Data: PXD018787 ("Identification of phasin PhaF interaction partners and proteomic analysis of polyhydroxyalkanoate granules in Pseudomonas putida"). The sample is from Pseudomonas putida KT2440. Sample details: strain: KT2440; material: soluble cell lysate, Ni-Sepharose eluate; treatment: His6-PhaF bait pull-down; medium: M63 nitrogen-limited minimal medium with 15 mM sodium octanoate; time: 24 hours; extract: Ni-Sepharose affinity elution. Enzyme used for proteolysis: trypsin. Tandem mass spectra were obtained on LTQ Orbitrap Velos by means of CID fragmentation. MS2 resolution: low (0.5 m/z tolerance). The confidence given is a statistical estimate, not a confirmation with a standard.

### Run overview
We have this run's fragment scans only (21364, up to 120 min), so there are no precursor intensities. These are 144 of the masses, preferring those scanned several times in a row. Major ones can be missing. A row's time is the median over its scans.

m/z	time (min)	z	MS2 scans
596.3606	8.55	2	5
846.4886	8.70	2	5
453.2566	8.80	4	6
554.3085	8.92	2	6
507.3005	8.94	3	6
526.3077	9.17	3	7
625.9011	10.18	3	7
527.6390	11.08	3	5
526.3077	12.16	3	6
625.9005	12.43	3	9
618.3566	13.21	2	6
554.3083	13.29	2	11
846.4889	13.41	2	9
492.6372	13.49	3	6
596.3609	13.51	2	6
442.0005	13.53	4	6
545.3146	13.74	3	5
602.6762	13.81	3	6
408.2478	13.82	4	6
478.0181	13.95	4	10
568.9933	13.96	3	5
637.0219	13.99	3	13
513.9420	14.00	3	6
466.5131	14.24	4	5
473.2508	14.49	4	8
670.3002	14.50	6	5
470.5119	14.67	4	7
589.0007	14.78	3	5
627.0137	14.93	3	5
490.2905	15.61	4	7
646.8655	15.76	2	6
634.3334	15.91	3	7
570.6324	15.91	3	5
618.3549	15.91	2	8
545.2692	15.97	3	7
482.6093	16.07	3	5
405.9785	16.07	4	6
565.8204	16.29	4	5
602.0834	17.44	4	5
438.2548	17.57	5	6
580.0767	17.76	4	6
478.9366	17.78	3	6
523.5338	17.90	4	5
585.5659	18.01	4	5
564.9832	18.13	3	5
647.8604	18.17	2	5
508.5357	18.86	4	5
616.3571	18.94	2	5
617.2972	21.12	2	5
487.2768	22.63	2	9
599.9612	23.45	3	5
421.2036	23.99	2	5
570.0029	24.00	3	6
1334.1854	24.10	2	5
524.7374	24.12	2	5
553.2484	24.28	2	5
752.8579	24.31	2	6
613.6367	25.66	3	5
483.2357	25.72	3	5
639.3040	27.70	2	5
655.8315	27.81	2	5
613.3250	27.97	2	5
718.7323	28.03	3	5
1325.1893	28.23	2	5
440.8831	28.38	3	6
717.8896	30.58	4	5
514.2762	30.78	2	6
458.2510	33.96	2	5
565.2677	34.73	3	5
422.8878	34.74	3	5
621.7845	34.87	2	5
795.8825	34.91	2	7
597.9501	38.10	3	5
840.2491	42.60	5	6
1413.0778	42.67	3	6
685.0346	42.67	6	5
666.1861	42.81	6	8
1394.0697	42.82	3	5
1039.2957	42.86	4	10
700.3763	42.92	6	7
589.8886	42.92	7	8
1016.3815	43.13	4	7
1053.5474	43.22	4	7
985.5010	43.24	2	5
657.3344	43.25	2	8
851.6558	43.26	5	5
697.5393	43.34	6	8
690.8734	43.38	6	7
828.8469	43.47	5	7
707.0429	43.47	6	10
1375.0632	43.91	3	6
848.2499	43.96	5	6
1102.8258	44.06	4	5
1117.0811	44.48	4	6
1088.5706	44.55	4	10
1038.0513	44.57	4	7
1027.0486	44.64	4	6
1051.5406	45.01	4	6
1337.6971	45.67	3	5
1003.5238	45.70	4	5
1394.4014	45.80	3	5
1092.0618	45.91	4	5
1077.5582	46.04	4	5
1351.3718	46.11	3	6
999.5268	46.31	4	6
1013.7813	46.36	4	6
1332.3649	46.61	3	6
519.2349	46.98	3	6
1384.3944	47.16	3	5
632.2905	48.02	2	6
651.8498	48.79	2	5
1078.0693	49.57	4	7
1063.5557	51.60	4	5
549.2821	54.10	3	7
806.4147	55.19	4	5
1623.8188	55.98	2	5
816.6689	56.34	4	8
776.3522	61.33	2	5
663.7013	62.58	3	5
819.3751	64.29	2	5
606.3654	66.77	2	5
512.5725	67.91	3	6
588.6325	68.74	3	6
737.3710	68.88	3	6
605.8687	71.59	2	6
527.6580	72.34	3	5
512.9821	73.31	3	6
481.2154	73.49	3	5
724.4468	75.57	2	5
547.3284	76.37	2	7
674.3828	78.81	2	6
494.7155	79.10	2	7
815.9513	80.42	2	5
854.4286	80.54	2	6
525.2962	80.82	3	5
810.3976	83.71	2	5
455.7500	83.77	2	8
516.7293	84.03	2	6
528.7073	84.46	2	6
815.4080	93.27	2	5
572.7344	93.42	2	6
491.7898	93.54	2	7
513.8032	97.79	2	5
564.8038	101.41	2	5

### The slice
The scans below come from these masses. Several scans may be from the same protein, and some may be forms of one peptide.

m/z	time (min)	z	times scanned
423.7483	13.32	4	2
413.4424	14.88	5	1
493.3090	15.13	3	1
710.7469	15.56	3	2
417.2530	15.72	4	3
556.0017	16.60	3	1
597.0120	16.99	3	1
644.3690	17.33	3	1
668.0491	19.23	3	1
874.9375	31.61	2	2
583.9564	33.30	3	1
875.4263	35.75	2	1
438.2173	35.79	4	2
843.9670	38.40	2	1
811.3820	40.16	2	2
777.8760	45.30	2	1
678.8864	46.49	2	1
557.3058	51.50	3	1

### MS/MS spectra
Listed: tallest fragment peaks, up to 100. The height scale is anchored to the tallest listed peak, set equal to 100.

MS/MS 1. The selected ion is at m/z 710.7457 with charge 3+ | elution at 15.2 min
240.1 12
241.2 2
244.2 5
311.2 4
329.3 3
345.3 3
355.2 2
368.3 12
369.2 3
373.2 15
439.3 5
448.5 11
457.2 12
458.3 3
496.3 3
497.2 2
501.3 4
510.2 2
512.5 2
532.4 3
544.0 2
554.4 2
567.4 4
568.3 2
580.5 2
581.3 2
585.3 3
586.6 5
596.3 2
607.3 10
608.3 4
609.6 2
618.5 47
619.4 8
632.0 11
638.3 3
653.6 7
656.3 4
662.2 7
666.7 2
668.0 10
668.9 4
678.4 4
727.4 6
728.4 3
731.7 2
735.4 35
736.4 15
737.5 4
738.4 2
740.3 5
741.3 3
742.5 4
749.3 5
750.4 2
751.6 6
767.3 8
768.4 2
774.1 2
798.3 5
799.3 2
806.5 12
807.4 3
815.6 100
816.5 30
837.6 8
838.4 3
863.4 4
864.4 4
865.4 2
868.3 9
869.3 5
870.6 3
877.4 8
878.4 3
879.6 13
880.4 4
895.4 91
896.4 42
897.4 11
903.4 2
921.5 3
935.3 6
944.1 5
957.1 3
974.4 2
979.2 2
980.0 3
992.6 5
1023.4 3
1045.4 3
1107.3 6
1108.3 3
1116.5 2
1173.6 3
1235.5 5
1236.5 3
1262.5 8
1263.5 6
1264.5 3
Fragment annotation:
mz,ion
457.2,y5
585.3,y6
656.3,y7
727.4,y8
798.3,y9
895.4,y10
448.5,y10++
1023.4,y11
632.0,y14++
815.6,y18++
879.6,y19++
944.1,y20++
373.2,b4
501.3,b5
740.3,b8
868.3,b9
1107.3,b12
1235.5,b13
618.5,b13++
837.6,b18++
458.3,y5 M+1
728.4,y8 M+1
741.3,b8 M+1
799.3,y9 M+1
869.3,b9 M+1
896.4,y10 M+1
1108.3,b12 M+1
1236.5,b13 M+1
What it could be: {"TAAEKPAAKPAAKPAAAKPAAAK": 0.99}

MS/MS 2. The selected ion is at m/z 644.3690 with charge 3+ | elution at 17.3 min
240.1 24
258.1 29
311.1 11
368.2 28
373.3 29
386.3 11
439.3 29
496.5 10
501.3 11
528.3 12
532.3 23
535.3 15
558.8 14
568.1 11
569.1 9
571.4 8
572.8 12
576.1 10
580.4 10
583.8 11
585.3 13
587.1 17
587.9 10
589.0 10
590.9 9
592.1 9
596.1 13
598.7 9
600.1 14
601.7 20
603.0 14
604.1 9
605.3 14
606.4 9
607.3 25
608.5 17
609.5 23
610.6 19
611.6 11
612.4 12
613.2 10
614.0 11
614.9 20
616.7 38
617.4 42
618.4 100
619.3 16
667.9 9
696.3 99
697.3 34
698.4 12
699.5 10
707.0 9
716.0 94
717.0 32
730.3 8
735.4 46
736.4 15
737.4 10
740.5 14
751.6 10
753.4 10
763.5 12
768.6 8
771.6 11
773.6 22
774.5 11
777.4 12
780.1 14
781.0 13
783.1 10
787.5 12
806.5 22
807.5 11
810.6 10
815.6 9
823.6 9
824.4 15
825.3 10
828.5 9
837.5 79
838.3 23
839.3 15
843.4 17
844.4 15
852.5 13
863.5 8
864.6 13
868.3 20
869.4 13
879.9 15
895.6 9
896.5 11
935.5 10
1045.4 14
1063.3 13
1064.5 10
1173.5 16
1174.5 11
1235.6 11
Against scan 1, this peptide measures about 199.13 Da lighter. Recurring here: scan 1's b5, b9, b13, b13++ and b18++. Moved by the same mass: scan 1's y5 to 258.1 (y3 here), y6 to 386.3 (y4 here), y8 to 528.3 (y6 here), y10 to 696.3 (y8 here), y11 to 824.4 (y9 here).
Fragment annotation:
mz,ion
258.1,y3
386.3,y4
528.3,y6
696.3,y8
824.4,y9
895.6,y10
532.3,y12++
716.0,y16++
780.1,y17++
879.9,y19++
501.3,b5
868.3,b9
1235.6,b13
618.4,b13++
773.6,b17++
837.5,b18++
368.2,y4-H2O
697.3,y8 M+1
825.3,y9 M+1
869.4,b9 M+1
What it could be: {"TAAEKPAAKPAAKPAAAKPAA": 0.99}

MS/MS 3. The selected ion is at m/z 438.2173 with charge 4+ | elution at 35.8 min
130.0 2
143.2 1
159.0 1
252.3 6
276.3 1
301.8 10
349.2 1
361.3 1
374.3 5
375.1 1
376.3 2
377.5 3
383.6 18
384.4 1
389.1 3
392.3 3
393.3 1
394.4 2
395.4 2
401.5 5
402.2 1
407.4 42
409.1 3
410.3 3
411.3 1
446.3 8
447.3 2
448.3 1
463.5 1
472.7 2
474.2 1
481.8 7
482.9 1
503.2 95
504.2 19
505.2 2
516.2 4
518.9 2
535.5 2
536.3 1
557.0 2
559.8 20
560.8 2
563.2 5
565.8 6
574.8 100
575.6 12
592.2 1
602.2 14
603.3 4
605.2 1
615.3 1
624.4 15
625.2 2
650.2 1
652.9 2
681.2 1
Fragment annotation:
mz,ion
389.1,y3
446.3,y4
503.2,y5
383.6,b10+++
624.4,b11++
301.8,b5++ or y6++
574.8,y11++ or b10++
602.2,y6 or b5
447.3,y4 M+1
504.2,y5 M+1
What it could be: {"KN(+0.98)TEKEGSSWVGGIEK": 0.80}

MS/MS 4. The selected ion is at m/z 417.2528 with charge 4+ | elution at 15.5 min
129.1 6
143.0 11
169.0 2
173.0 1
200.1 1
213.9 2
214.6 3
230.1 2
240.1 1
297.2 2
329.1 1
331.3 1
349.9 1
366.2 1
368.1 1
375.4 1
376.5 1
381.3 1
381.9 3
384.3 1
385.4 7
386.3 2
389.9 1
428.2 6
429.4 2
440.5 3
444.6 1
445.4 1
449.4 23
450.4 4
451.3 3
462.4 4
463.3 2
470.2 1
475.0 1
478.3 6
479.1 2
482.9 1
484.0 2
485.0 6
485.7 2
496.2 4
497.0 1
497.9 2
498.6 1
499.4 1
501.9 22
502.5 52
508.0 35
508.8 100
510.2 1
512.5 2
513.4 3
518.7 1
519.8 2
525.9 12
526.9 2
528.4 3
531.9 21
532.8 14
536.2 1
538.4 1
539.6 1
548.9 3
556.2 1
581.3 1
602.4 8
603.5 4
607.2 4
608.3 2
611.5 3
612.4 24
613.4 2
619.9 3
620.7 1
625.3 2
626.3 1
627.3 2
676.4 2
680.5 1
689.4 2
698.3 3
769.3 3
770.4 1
Fragment annotation:
mz,ion
428.2,y4
214.6,y4++
627.3,y6
698.3,y7
528.4,y11++
612.4,y13++
508.8,y16+++
143.0,b2
619.9,b14++
129.1,y1-H2O
449.4,y9++ or b10++
429.4,y4 M+1
What it could be: {"AAATKPAASKAAAKPLAK": 0.99}

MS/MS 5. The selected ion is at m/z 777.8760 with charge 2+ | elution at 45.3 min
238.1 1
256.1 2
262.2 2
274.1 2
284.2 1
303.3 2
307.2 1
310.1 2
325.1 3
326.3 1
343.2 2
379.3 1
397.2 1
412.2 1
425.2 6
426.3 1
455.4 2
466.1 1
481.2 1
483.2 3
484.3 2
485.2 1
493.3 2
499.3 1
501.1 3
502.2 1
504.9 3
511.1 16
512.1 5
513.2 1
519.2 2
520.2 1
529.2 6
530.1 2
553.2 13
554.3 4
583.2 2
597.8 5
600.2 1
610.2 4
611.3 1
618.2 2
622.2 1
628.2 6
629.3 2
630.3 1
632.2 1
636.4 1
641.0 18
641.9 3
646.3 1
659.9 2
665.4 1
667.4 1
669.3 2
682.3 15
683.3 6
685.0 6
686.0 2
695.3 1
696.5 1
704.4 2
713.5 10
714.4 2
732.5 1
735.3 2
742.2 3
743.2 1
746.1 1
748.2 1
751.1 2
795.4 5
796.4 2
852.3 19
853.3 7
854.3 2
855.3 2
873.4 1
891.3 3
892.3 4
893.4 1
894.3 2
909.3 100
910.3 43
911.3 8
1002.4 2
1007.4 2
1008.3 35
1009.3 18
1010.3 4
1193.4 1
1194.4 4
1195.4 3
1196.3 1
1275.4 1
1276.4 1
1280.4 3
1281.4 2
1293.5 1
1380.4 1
Fragment annotation:
mz,ion
425.2,y3
553.2,y4
682.3,y5
795.4,y6
852.3,y7
909.3,y8
455.4,y8++
1008.3,y9
504.9,y9++
1194.4,y10
597.8,y10++
641.0,y11++
713.5,y13++
891.3,y8-H2O
892.3,y8-NH3
343.2,b4-H2O
529.2,b5-H2O
628.2,b6-H2O
742.2,b8-H2O
519.2,a5
426.3,y3 M+1
530.1,b5-H2O M+1
554.3,y4 M+1
629.3,b6-H2O M+1
683.3,y5 M+1
743.2,b8-H2O M+1
796.4,y6 M+1
853.3,y7 M+1
893.4,y8-NH3 M+1
910.3,y8 M+1
1009.3,y9 M+1
1195.4,y10 M+1
What it could be: {"EGSSWVGGIEKYSR": 0.99}

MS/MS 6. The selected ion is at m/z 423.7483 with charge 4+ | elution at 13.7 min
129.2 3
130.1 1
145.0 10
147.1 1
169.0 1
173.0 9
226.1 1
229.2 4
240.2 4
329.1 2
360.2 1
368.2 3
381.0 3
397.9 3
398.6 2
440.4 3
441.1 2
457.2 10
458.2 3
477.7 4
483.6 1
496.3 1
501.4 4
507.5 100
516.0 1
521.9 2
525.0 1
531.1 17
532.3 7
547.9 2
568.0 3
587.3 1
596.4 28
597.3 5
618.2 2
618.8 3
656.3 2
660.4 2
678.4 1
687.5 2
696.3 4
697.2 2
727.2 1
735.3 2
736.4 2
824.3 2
Against scan 2, the neutral mass is about 239.12 Da lighter. Shared peaks include scan 2's b13++. Moved by the same mass, divided by the ion's charge: that scan's y8 to 457.2 (y5 here), y10 to 656.3 (y7 here), y16++ to 596.4 (y13++ here).
Fragment annotation:
mz,ion
457.2,y5
229.2,y5++
656.3,y7
547.9,y12++
596.4,y13++
507.5,y16+++
531.1,y17+++
173.0,b2
618.8,b13++
145.0,a2 or y3++
458.2,y5 M+1
What it could be: {"TAAEKPAAKPAAKPAAAK": 0.99}

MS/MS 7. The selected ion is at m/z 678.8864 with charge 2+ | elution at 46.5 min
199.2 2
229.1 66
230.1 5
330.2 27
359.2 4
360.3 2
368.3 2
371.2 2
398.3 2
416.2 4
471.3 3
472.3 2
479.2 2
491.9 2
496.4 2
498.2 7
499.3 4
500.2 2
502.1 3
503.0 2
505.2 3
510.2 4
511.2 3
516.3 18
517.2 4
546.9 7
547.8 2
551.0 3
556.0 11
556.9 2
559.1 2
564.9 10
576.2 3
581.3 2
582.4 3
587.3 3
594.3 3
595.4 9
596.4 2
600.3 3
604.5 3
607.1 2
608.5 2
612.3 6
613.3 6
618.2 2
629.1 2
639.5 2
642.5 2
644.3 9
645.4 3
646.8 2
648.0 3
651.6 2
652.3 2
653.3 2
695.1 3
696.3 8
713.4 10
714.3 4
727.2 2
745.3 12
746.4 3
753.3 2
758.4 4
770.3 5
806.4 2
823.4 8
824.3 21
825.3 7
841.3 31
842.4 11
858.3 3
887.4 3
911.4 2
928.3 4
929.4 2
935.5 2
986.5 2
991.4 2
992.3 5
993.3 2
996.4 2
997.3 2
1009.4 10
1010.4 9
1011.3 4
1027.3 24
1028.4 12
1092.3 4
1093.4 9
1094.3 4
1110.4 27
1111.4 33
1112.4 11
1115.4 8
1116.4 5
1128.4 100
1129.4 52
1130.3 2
Fragment annotation:
mz,ion
229.1,y2
330.2,y3
516.3,y5
587.3,y6
644.3,y7
745.3,y8
858.3,y9
986.5,y10
1115.4,y11
612.3,b5
713.4,b6
770.3,b7
841.3,b8
928.3,b9
1027.3,b10
1128.4,b11
564.9,b11++
498.2,y5-H2O
594.3,b5-H2O
595.4,b5-NH3
696.3,b6-NH3
823.4,b8-H2O
824.3,b8-NH3
911.4,b9-NH3
1009.4,b10-H2O
1110.4,b11-H2O
471.3,a4
517.2,y5 M+1
596.4,b5-NH3 M+1
645.4,y7 M+1
714.3,b6 M+1
746.4,y8 M+1
825.3,b8-NH3 M+1
842.4,b8 M+1
929.4,b9 M+1
1028.4,b10 M+1
1116.4,y11 M+1
1129.4,b11 M+1
What it could be: {"QIEKLTGASVTPI": 0.99}

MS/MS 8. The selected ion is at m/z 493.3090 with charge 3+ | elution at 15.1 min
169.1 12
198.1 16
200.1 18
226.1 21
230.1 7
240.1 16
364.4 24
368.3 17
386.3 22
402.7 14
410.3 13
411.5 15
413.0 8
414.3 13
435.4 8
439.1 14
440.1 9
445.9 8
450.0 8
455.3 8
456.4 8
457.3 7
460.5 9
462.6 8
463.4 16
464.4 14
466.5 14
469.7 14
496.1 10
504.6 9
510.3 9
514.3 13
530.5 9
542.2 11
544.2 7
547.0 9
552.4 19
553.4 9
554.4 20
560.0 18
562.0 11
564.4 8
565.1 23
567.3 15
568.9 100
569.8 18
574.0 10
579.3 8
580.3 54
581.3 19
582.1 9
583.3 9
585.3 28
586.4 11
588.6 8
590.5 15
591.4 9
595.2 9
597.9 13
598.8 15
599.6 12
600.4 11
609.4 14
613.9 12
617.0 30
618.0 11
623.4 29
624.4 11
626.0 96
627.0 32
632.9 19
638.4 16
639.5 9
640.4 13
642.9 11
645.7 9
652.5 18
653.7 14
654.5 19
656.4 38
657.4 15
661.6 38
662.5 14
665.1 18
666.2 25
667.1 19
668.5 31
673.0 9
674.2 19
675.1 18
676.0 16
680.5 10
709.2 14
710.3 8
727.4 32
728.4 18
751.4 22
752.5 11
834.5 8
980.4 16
Fragment annotation:
mz,ion
514.3,y5
585.3,y6
656.4,y7
727.4,y8
364.4,y8++
568.9,y12++
632.9,y13++
668.5,y14++
552.4,b6
623.4,b7
751.4,b8
547.0,b12++
200.1,y2-H2O
567.3,y6-H2O
553.4,b6 M+1
586.4,y6 M+1
624.4,b7 M+1
657.4,y7 M+1
728.4,y8 M+1
752.5,b8 M+1
What it could be: {"AAAKPLAKAAAKPAAK": 0.99}

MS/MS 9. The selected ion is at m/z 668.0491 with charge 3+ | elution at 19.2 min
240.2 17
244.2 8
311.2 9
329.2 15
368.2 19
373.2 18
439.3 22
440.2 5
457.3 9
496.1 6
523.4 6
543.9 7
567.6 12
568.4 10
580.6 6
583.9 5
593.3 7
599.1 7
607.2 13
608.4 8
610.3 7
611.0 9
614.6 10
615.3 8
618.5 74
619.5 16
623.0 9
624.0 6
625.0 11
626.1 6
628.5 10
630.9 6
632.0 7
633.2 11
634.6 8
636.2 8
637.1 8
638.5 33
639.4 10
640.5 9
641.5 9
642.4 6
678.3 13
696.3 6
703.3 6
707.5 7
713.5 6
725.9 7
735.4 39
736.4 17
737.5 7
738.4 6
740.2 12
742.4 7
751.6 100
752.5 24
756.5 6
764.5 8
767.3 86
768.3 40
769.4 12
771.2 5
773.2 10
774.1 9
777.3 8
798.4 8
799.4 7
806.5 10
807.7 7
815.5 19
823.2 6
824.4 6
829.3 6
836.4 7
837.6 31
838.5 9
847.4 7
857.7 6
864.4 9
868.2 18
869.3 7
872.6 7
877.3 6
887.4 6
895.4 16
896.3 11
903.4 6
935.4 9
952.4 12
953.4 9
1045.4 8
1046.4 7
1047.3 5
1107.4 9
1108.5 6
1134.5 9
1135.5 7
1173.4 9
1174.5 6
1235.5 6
Compared with scan 2, this peptide measures about 71.04 Da heavier. Shared peaks include that scan's b9, b13, b13++, b17++ and b18++. Moved by the same mass, divided by the ion's charge: scan 2's y3 to 329.2 (y4 here), y4 to 457.3 (y5 here), y8 to 767.3 (y9 here), y9 to 895.4 (y10 here), y12++ to 567.6 (y13++ here).
Fragment annotation:
mz,ion
329.2,y4
457.3,y5
767.3,y9
895.4,y10
1134.5,y13
567.6,y13++
632.0,y14++
751.6,y17++
815.5,y18++
244.2,b3
740.2,b8
868.2,b9
1107.4,b12
1235.5,b13
618.5,b13++
773.2,b17++
837.6,b18++
638.5,b21+++
764.5,b17-H2O++
768.3,y9 M+1
869.3,b9 M+1
896.3,y10 M+1
1108.5,b12 M+1
1135.5,y13 M+1
What it could be: {"TAAEKPAAKPAAKPAAAKPAAA": 0.99}

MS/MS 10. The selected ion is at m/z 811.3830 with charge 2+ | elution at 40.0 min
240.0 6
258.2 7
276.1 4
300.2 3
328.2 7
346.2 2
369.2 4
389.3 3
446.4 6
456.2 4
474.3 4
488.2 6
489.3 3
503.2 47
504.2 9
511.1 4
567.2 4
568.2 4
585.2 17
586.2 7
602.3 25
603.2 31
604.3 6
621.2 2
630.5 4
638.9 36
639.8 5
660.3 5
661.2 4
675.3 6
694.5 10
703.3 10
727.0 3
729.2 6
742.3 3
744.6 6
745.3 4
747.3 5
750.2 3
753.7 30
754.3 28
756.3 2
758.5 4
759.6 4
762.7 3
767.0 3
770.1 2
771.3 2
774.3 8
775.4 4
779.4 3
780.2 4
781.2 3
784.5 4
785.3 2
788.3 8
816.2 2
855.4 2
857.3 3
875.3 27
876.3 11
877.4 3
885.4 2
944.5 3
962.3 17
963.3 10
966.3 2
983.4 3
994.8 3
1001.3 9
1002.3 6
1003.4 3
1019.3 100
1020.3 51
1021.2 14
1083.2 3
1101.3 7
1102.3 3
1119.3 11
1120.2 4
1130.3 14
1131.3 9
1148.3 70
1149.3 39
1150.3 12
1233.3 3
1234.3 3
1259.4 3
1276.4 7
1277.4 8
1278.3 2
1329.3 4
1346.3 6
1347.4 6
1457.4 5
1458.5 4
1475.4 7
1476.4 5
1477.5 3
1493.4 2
Fragment annotation:
mz,ion
276.1,y2
503.2,y5
602.3,y6
788.3,y7
875.3,y8
962.3,y9
1019.3,y10
1148.3,y11
1276.4,y12
638.9,y12++
703.3,y13++
753.7,y14++
474.3,b4
603.2,b5
660.3,b6
747.3,b7
1119.3,b10
1233.3,b12
1475.4,b14
857.3,y8-H2O
1001.3,y10-H2O
1130.3,y11-H2O
694.5,y13-H2O++
729.2,b7-H2O
816.2,b8-H2O
1101.3,b10-H2O
1457.4,b14-H2O
585.2,b5-H2O or y6-NH3
504.2,y5 M+1
604.3,b5 M+1
876.3,y8 M+1
963.3,y9 M+1
1120.2,b10 M+1
1131.3,y11-H2O M+1
1149.3,y11 M+1
1234.3,b12 M+1
1476.4,b14 M+1
What it could be: {"N(+0.98)TEKEGSSWVGGIEK": 0.98}

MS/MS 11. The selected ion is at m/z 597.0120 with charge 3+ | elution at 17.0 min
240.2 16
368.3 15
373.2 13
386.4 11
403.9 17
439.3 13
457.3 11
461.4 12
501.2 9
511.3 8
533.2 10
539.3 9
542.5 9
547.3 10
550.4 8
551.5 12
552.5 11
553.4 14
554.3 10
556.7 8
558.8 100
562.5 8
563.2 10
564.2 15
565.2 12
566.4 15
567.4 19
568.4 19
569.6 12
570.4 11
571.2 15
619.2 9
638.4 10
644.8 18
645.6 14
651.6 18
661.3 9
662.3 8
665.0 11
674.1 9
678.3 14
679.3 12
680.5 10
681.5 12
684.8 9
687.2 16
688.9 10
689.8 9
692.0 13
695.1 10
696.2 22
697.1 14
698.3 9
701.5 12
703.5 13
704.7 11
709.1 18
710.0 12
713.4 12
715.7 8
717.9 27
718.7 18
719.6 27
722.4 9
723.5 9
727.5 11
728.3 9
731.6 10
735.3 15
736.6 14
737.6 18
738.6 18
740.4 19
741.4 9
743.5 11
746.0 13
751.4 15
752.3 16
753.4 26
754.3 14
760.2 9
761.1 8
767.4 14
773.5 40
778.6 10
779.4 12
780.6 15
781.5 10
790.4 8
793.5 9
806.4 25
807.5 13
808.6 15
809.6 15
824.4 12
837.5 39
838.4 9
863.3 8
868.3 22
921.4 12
Against scan 2, the neutral mass is about 142.07 Da lighter. The peaks in common include scan 2's b5 and b18++. Shifted by that mass, divided by the ion's charge: scan 2's y10 to 753.4 (y8 here), y12++ to 461.4 (y10++ here), y17++ to 709.1 (y15++ here).
Fragment annotation:
mz,ion
457.3,y5
753.4,y8
824.4,y9
921.4,y10
461.4,y10++
709.1,y15++
373.2,b4
501.2,b5
740.4,b8
837.5,b18++
558.8,b18+++
773.5,y16++ or b17++
741.4,b8 M+1
754.3,y8 M+1
What it could be: {"TAAEKPAAKPAAKPAAAKP": 0.99}

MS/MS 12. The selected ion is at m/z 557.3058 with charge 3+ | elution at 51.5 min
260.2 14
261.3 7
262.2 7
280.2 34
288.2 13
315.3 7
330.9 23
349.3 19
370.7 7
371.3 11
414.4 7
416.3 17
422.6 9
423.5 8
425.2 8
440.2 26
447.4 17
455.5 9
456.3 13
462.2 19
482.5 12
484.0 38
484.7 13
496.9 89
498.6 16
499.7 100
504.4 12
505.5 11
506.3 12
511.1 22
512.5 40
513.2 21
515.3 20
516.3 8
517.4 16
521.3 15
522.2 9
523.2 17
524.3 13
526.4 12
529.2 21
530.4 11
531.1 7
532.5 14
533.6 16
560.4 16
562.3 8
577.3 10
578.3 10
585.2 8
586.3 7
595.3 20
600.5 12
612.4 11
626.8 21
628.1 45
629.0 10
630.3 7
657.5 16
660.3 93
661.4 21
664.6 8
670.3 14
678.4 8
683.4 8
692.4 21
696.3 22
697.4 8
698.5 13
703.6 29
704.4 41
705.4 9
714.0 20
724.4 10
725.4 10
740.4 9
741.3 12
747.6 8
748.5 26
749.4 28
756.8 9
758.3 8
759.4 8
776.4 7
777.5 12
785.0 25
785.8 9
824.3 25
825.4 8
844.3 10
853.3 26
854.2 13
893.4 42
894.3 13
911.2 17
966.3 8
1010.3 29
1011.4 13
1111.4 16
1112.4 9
Fragment annotation:
mz,ion
262.2,y2
462.2,y4
280.2,y5++
660.3,y6
595.3,b5
696.3,b6
824.3,b8
456.3,b9++
1111.4,b11
748.5,b15++
577.3,b5-H2O
893.4,b9-H2O
496.9,b10-H2O++
697.4,b6 M+1
825.4,b8 M+1
894.3,b9-H2O M+1
1112.4,b11 M+1
What it could be: {"(-17.03)-QIEKLTGASVTPISSR": 0.99}

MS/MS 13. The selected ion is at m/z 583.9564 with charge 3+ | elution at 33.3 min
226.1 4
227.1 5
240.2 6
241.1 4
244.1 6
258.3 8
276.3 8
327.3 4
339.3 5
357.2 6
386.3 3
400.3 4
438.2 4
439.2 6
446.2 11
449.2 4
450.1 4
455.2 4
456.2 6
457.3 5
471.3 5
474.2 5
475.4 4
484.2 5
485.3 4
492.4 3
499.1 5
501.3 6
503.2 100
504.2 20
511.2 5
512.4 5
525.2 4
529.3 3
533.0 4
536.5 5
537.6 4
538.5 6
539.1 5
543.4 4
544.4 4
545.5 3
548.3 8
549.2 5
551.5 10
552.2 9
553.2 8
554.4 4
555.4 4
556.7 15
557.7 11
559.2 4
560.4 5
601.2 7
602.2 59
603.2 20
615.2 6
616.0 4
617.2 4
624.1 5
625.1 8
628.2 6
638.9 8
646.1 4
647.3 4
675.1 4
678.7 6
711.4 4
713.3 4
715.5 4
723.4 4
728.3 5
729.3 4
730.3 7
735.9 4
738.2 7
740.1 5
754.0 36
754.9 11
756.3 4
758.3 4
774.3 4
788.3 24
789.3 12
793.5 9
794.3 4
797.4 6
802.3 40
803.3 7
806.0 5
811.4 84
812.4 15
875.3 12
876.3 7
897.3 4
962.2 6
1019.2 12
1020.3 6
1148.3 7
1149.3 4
Fragment annotation:
mz,ion
446.2,y4
503.2,y5
754.0,y14++
811.4,y15++
244.1,b2
474.2,b4
802.3,b15++
226.1,b2-H2O
456.2,b4-H2O
793.5,b15-H2O++
602.2,y6 or b5
788.3,y7 or b7
875.3,y8 or b8
504.2,y5 M+1
What it could be: {"KN(+0.98)TEKEGSSWVGGIEK": 0.99}

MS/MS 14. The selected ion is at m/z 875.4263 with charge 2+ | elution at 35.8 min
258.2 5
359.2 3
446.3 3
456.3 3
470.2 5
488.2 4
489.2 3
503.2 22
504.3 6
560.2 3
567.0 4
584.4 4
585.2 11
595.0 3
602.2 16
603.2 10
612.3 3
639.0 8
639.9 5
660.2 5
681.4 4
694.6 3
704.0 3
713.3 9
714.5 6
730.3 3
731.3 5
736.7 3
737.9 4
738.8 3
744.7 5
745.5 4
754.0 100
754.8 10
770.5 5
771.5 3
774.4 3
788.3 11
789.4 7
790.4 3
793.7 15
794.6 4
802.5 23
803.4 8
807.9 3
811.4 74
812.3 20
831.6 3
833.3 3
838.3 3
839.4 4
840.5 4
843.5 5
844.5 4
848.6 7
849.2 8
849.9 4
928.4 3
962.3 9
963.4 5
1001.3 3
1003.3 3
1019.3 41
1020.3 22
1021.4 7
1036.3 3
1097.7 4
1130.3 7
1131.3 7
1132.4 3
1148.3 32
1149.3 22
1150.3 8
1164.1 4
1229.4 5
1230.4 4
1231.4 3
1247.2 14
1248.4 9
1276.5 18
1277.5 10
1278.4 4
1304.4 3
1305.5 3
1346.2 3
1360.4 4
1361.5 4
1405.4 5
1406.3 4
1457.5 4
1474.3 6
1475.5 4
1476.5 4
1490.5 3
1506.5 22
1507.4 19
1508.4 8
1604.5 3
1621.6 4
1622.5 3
The same neutral mass as scan 13, at another charge, but 2 min later. Shared peaks include scan 13's y5, y14++ and y15++.
Fragment annotation:
mz,ion
503.2,y5
1019.3,y10
1276.5,y12
1506.5,y14
754.0,y14++
1621.6,y15
811.4,y15++
731.3,b6
1247.2,b11
1304.4,b12
1361.5,b13
1001.3,y10-H2O
713.3,b6-H2O
1229.4,b11-H2O
1457.5,b14-NH3
585.2,b5-NH3 or y6-NH3
602.2,y6 or b5
788.3,b7 or y7
802.5,b15++ or y15-H2O++
962.3,y9 or b9
1148.3,y11 or b10
504.3,y5 M+1
1020.3,y10 M+1
1248.4,b11 M+1
1277.5,y12 M+1
1305.5,b12 M+1
1507.4,y14 M+1
1622.5,y15 M+1
What it could be: {"KN(+0.98)TEKEGSSWVGGIEK": 0.80}

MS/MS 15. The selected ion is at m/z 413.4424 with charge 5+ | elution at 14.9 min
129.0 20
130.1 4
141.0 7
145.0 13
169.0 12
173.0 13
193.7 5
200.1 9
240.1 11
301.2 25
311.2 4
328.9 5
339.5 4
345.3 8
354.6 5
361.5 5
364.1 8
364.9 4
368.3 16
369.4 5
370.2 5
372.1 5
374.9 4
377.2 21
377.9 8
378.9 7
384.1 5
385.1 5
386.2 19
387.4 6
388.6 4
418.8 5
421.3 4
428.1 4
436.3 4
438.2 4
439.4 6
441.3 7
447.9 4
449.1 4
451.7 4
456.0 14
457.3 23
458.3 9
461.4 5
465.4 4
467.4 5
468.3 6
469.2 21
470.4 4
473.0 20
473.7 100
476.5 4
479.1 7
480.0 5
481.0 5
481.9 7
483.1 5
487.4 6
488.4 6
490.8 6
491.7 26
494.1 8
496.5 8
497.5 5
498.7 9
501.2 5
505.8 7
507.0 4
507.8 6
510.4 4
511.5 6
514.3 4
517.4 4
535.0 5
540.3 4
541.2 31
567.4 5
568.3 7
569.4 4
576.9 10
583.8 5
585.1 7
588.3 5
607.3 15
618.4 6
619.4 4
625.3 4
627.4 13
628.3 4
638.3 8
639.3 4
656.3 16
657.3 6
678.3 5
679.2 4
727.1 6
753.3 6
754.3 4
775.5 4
Fragment annotation:
mz,ion
386.2,y4
514.3,y5
656.3,y7
377.2,y8++
576.9,y12++
627.4,y13++
607.3,y19+++
173.0,b2
540.3,b6
491.7,b11++
129.0,y1-H2O
200.1,y2-H2O
145.0,a2 or y3++
541.2,y11++ or y17+++
387.4,y4 M+1
657.3,y7 M+1
What it could be: {"TAAAKPAAKTAAEKPAAKPAAK": 0.99}

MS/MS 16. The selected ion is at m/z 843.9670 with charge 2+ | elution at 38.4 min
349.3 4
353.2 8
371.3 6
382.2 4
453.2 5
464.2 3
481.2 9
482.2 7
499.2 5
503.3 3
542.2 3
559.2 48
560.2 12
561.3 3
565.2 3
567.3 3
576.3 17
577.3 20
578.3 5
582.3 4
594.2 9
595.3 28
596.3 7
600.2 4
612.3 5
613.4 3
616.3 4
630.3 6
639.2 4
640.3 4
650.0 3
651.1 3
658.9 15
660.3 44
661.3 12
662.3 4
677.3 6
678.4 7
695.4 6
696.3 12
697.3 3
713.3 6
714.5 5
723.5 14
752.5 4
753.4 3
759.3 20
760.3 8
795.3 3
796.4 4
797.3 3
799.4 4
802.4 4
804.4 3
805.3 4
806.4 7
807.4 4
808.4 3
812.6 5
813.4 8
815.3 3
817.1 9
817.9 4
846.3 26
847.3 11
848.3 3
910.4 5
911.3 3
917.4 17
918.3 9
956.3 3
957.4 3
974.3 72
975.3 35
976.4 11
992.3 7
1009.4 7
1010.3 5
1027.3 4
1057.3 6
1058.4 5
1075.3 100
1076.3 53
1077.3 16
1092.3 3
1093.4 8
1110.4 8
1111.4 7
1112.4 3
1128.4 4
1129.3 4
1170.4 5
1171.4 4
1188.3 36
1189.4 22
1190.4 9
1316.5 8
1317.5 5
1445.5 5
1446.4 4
Compared with scan 12, the neutral mass is about 17.02 Da heavier. Shared peaks include that scan's y6. Moved by the same mass: that scan's b5 to 612.3, b6 to 713.3.
Fragment annotation:
mz,ion
559.2,y5
660.3,y6
759.3,y7
846.3,y8
917.4,y9
974.3,y10
1075.3,y11
1188.3,y12
1316.5,y13
658.9,y13++
723.5,y14++
499.2,b4
612.3,b5
713.3,b6
542.2,y5-NH3
956.3,y10-H2O
957.4,y10-NH3
353.2,b3-H2O
481.2,b4-H2O
594.2,b5-H2O
595.3,b5-NH3
695.4,b6-H2O
696.3,b6-NH3
910.4,b9-H2O
1009.4,b10-H2O
560.2,y5 M+1
596.3,b5-NH3 M+1
661.3,y6 M+1
697.3,b6-NH3 M+1
760.3,y7 M+1
847.3,y8 M+1
918.3,y9 M+1
975.3,y10 M+1
1010.3,b10-H2O M+1
1076.3,y11 M+1
1189.4,y12 M+1
1317.5,y13 M+1
What it could be: {"QIEKLTGASVTPISSR": 0.99}

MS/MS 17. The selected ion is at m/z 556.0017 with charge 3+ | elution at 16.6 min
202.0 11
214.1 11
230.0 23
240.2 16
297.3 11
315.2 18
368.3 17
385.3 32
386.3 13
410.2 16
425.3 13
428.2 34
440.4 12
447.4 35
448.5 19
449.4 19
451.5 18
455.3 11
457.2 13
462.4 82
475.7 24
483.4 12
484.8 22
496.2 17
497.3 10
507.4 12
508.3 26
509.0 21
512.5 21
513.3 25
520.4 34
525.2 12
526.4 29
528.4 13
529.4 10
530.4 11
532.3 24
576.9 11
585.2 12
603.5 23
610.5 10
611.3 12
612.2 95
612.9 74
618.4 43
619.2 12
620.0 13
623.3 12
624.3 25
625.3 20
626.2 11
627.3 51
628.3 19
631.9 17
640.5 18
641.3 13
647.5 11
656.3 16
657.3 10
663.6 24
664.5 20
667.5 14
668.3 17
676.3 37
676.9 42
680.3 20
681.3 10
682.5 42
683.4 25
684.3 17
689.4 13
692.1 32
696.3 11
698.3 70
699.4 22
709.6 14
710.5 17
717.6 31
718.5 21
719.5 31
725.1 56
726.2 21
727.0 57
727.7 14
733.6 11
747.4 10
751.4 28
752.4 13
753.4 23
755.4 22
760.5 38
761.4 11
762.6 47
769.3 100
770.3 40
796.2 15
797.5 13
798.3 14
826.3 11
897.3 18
The same neutral mass as scan 4, in a different charge state. Shared peaks include scan 4's b14++, y4, y6, y7, y11++ and y13++.
Fragment annotation:
mz,ion
428.2,y4
627.3,y6
698.3,y7
528.4,y11++
612.2,y13++
676.3,y14++
727.0,y15++
762.6,y16++
214.1,b3
611.3,b7
484.8,b11++
520.4,b12++
620.0,b14++
668.3,b15++
725.1,b16++
760.5,b17++
410.2,y4-H2O
385.3,b9++ or y8++
449.4,y9++ or b10++
769.3,y8 or b9
628.3,y6 M+1
699.4,y7 M+1
What it could be: {"AAATKPAASKAAAKPLAK": 0.99}

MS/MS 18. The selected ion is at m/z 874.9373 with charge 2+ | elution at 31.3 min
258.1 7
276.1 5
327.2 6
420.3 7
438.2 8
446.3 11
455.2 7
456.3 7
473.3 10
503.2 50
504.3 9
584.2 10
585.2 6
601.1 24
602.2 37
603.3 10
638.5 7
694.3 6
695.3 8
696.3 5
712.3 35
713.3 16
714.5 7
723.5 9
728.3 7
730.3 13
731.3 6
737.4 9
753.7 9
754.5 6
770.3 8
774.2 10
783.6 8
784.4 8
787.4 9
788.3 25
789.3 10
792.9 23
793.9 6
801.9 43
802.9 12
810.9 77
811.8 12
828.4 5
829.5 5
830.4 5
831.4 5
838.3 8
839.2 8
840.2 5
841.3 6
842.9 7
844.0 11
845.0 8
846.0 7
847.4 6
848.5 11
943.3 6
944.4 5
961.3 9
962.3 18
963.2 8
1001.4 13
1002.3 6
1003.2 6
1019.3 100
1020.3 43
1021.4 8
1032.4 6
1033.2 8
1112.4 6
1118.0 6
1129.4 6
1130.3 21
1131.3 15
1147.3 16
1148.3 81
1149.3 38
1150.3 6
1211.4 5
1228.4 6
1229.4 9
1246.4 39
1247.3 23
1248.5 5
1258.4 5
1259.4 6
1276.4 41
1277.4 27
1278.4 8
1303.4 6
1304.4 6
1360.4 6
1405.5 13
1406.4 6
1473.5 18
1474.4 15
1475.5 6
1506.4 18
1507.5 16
Against scan 13, the neutral mass is about 0.99 Da lighter. The peaks in common include scan 13's y4, y5, y14++ and y15++.
Fragment annotation:
mz,ion
276.1,y2
446.3,y4
503.2,y5
602.2,y6
788.3,y7
962.3,y9
1019.3,y10
1148.3,y11
1276.4,y12
1405.5,y13
1506.4,y14
753.7,y14++
810.9,y15++
601.1,b5
730.3,b6
787.4,b7
961.3,b9
1147.3,b10
1246.4,b11
1303.4,b12
1360.4,b13
1473.5,b14
737.4,b14++
1001.4,y10-H2O
1258.4,y12-H2O
1259.4,y12-NH3
455.2,b4-H2O
712.3,b6-H2O
943.3,b9-H2O
1129.4,b10-H2O
1228.4,b11-H2O
1229.4,b11-NH3
584.2,b5-NH3 or y6-H2O
770.3,b7-NH3 or y7-H2O
801.9,b15++ or y15-H2O++
1130.3,b10-NH3 or y11-H2O
504.3,y5 M+1
603.3,y6 M+1
731.3,b6 M+1
789.3,y7 M+1
963.2,y9 M+1
1020.3,y10 M+1
1149.3,y11 M+1
1247.3,b11 M+1
1277.4,y12 M+1
1304.4,b12 M+1
1406.4,y13 M+1
1474.4,b14 M+1
1507.5,y14 M+1
What it could be: {"KNTEKEGSSWVGGIEK": 0.99}

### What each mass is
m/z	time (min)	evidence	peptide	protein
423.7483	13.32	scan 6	TAAEKPAAKPAAKPAAAK	Polyhydroxyalkanoate granule-associated protein GA2 (Q88D21)
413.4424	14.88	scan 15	TAAAKPAAKTAAEKPAAKPAAK	Polyhydroxyalkanoate granule-associated protein GA2 (Q88D21)
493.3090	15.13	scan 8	AAAKPLAKAAAKPAAK	Polyhydroxyalkanoate granule-associated protein GA2 (Q88D21)
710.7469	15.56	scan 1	TAAEKPAAKPAAKPAAAKPAAAK	Polyhydroxyalkanoate granule-associated protein GA2 (Q88D21)
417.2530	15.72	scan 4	AAATKPAASKAAAKPLAK	Polyhydroxyalkanoate granule-associated protein GA2 (Q88D21)
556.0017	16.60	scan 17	AAATKPAASKAAAKPLAK	Polyhydroxyalkanoate granule-associated protein GA2 (Q88D21)
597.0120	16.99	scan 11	TAAEKPAAKPAAKPAAAKP	Polyhydroxyalkanoate granule-associated protein GA2 (Q88D21)
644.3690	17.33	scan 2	TAAEKPAAKPAAKPAAAKPAA	Polyhydroxyalkanoate granule-associated protein GA2 (Q88D21)
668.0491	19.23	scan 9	TAAEKPAAKPAAKPAAAKPAAA	Polyhydroxyalkanoate granule-associated protein GA2 (Q88D21)
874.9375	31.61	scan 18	KNTEKEGSSWVGGIEK	Polyhydroxyalkanoate granule-associated protein GA2 (Q88D21)
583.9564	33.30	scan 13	KN(+0.98)TEKEGSSWVGGIEK	Polyhydroxyalkanoate granule-associated protein GA2 (Q88D21)
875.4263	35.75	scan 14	KN(+0.98)TEKEGSSWVGGIEK (uncertain)	Polyhydroxyalkanoate granule-associated protein GA2 (Q88D21), if the peptide is right
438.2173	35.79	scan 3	KN(+0.98)TEKEGSSWVGGIEK (uncertain)	Polyhydroxyalkanoate granule-associated protein GA2 (Q88D21), if the peptide is right
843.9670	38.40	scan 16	QIEKLTGASVTPISSR	Polyhydroxyalkanoate granule-associated protein GA2 (Q88D21)
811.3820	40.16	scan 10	N(+0.98)TEKEGSSWVGGIEK	Polyhydroxyalkanoate granule-associated protein GA2 (Q88D21)
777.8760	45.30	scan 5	EGSSWVGGIEKYSR	Polyhydroxyalkanoate granule-associated protein GA2 (Q88D21)
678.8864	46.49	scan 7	QIEKLTGASVTPI	Polyhydroxyalkanoate granule-associated protein GA2 (Q88D21)
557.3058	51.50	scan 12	(-17.03)-QIEKLTGASVTPISSR	Polyhydroxyalkanoate granule-associated protein GA2 (Q88D21)

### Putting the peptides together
- Scans 1, 2, 4, 5, 6, 7, 8, 9, 10, 11, 12, 13, 15, 16, 17 and 18: 13 peptides of Polyhydroxyalkanoate granule-associated protein GA2 (PP_5007, Q88D21). These scans cover residues 5-23, 127-168 and 178-209 of its 261 residues. Scans 3 and 14 may belong here too.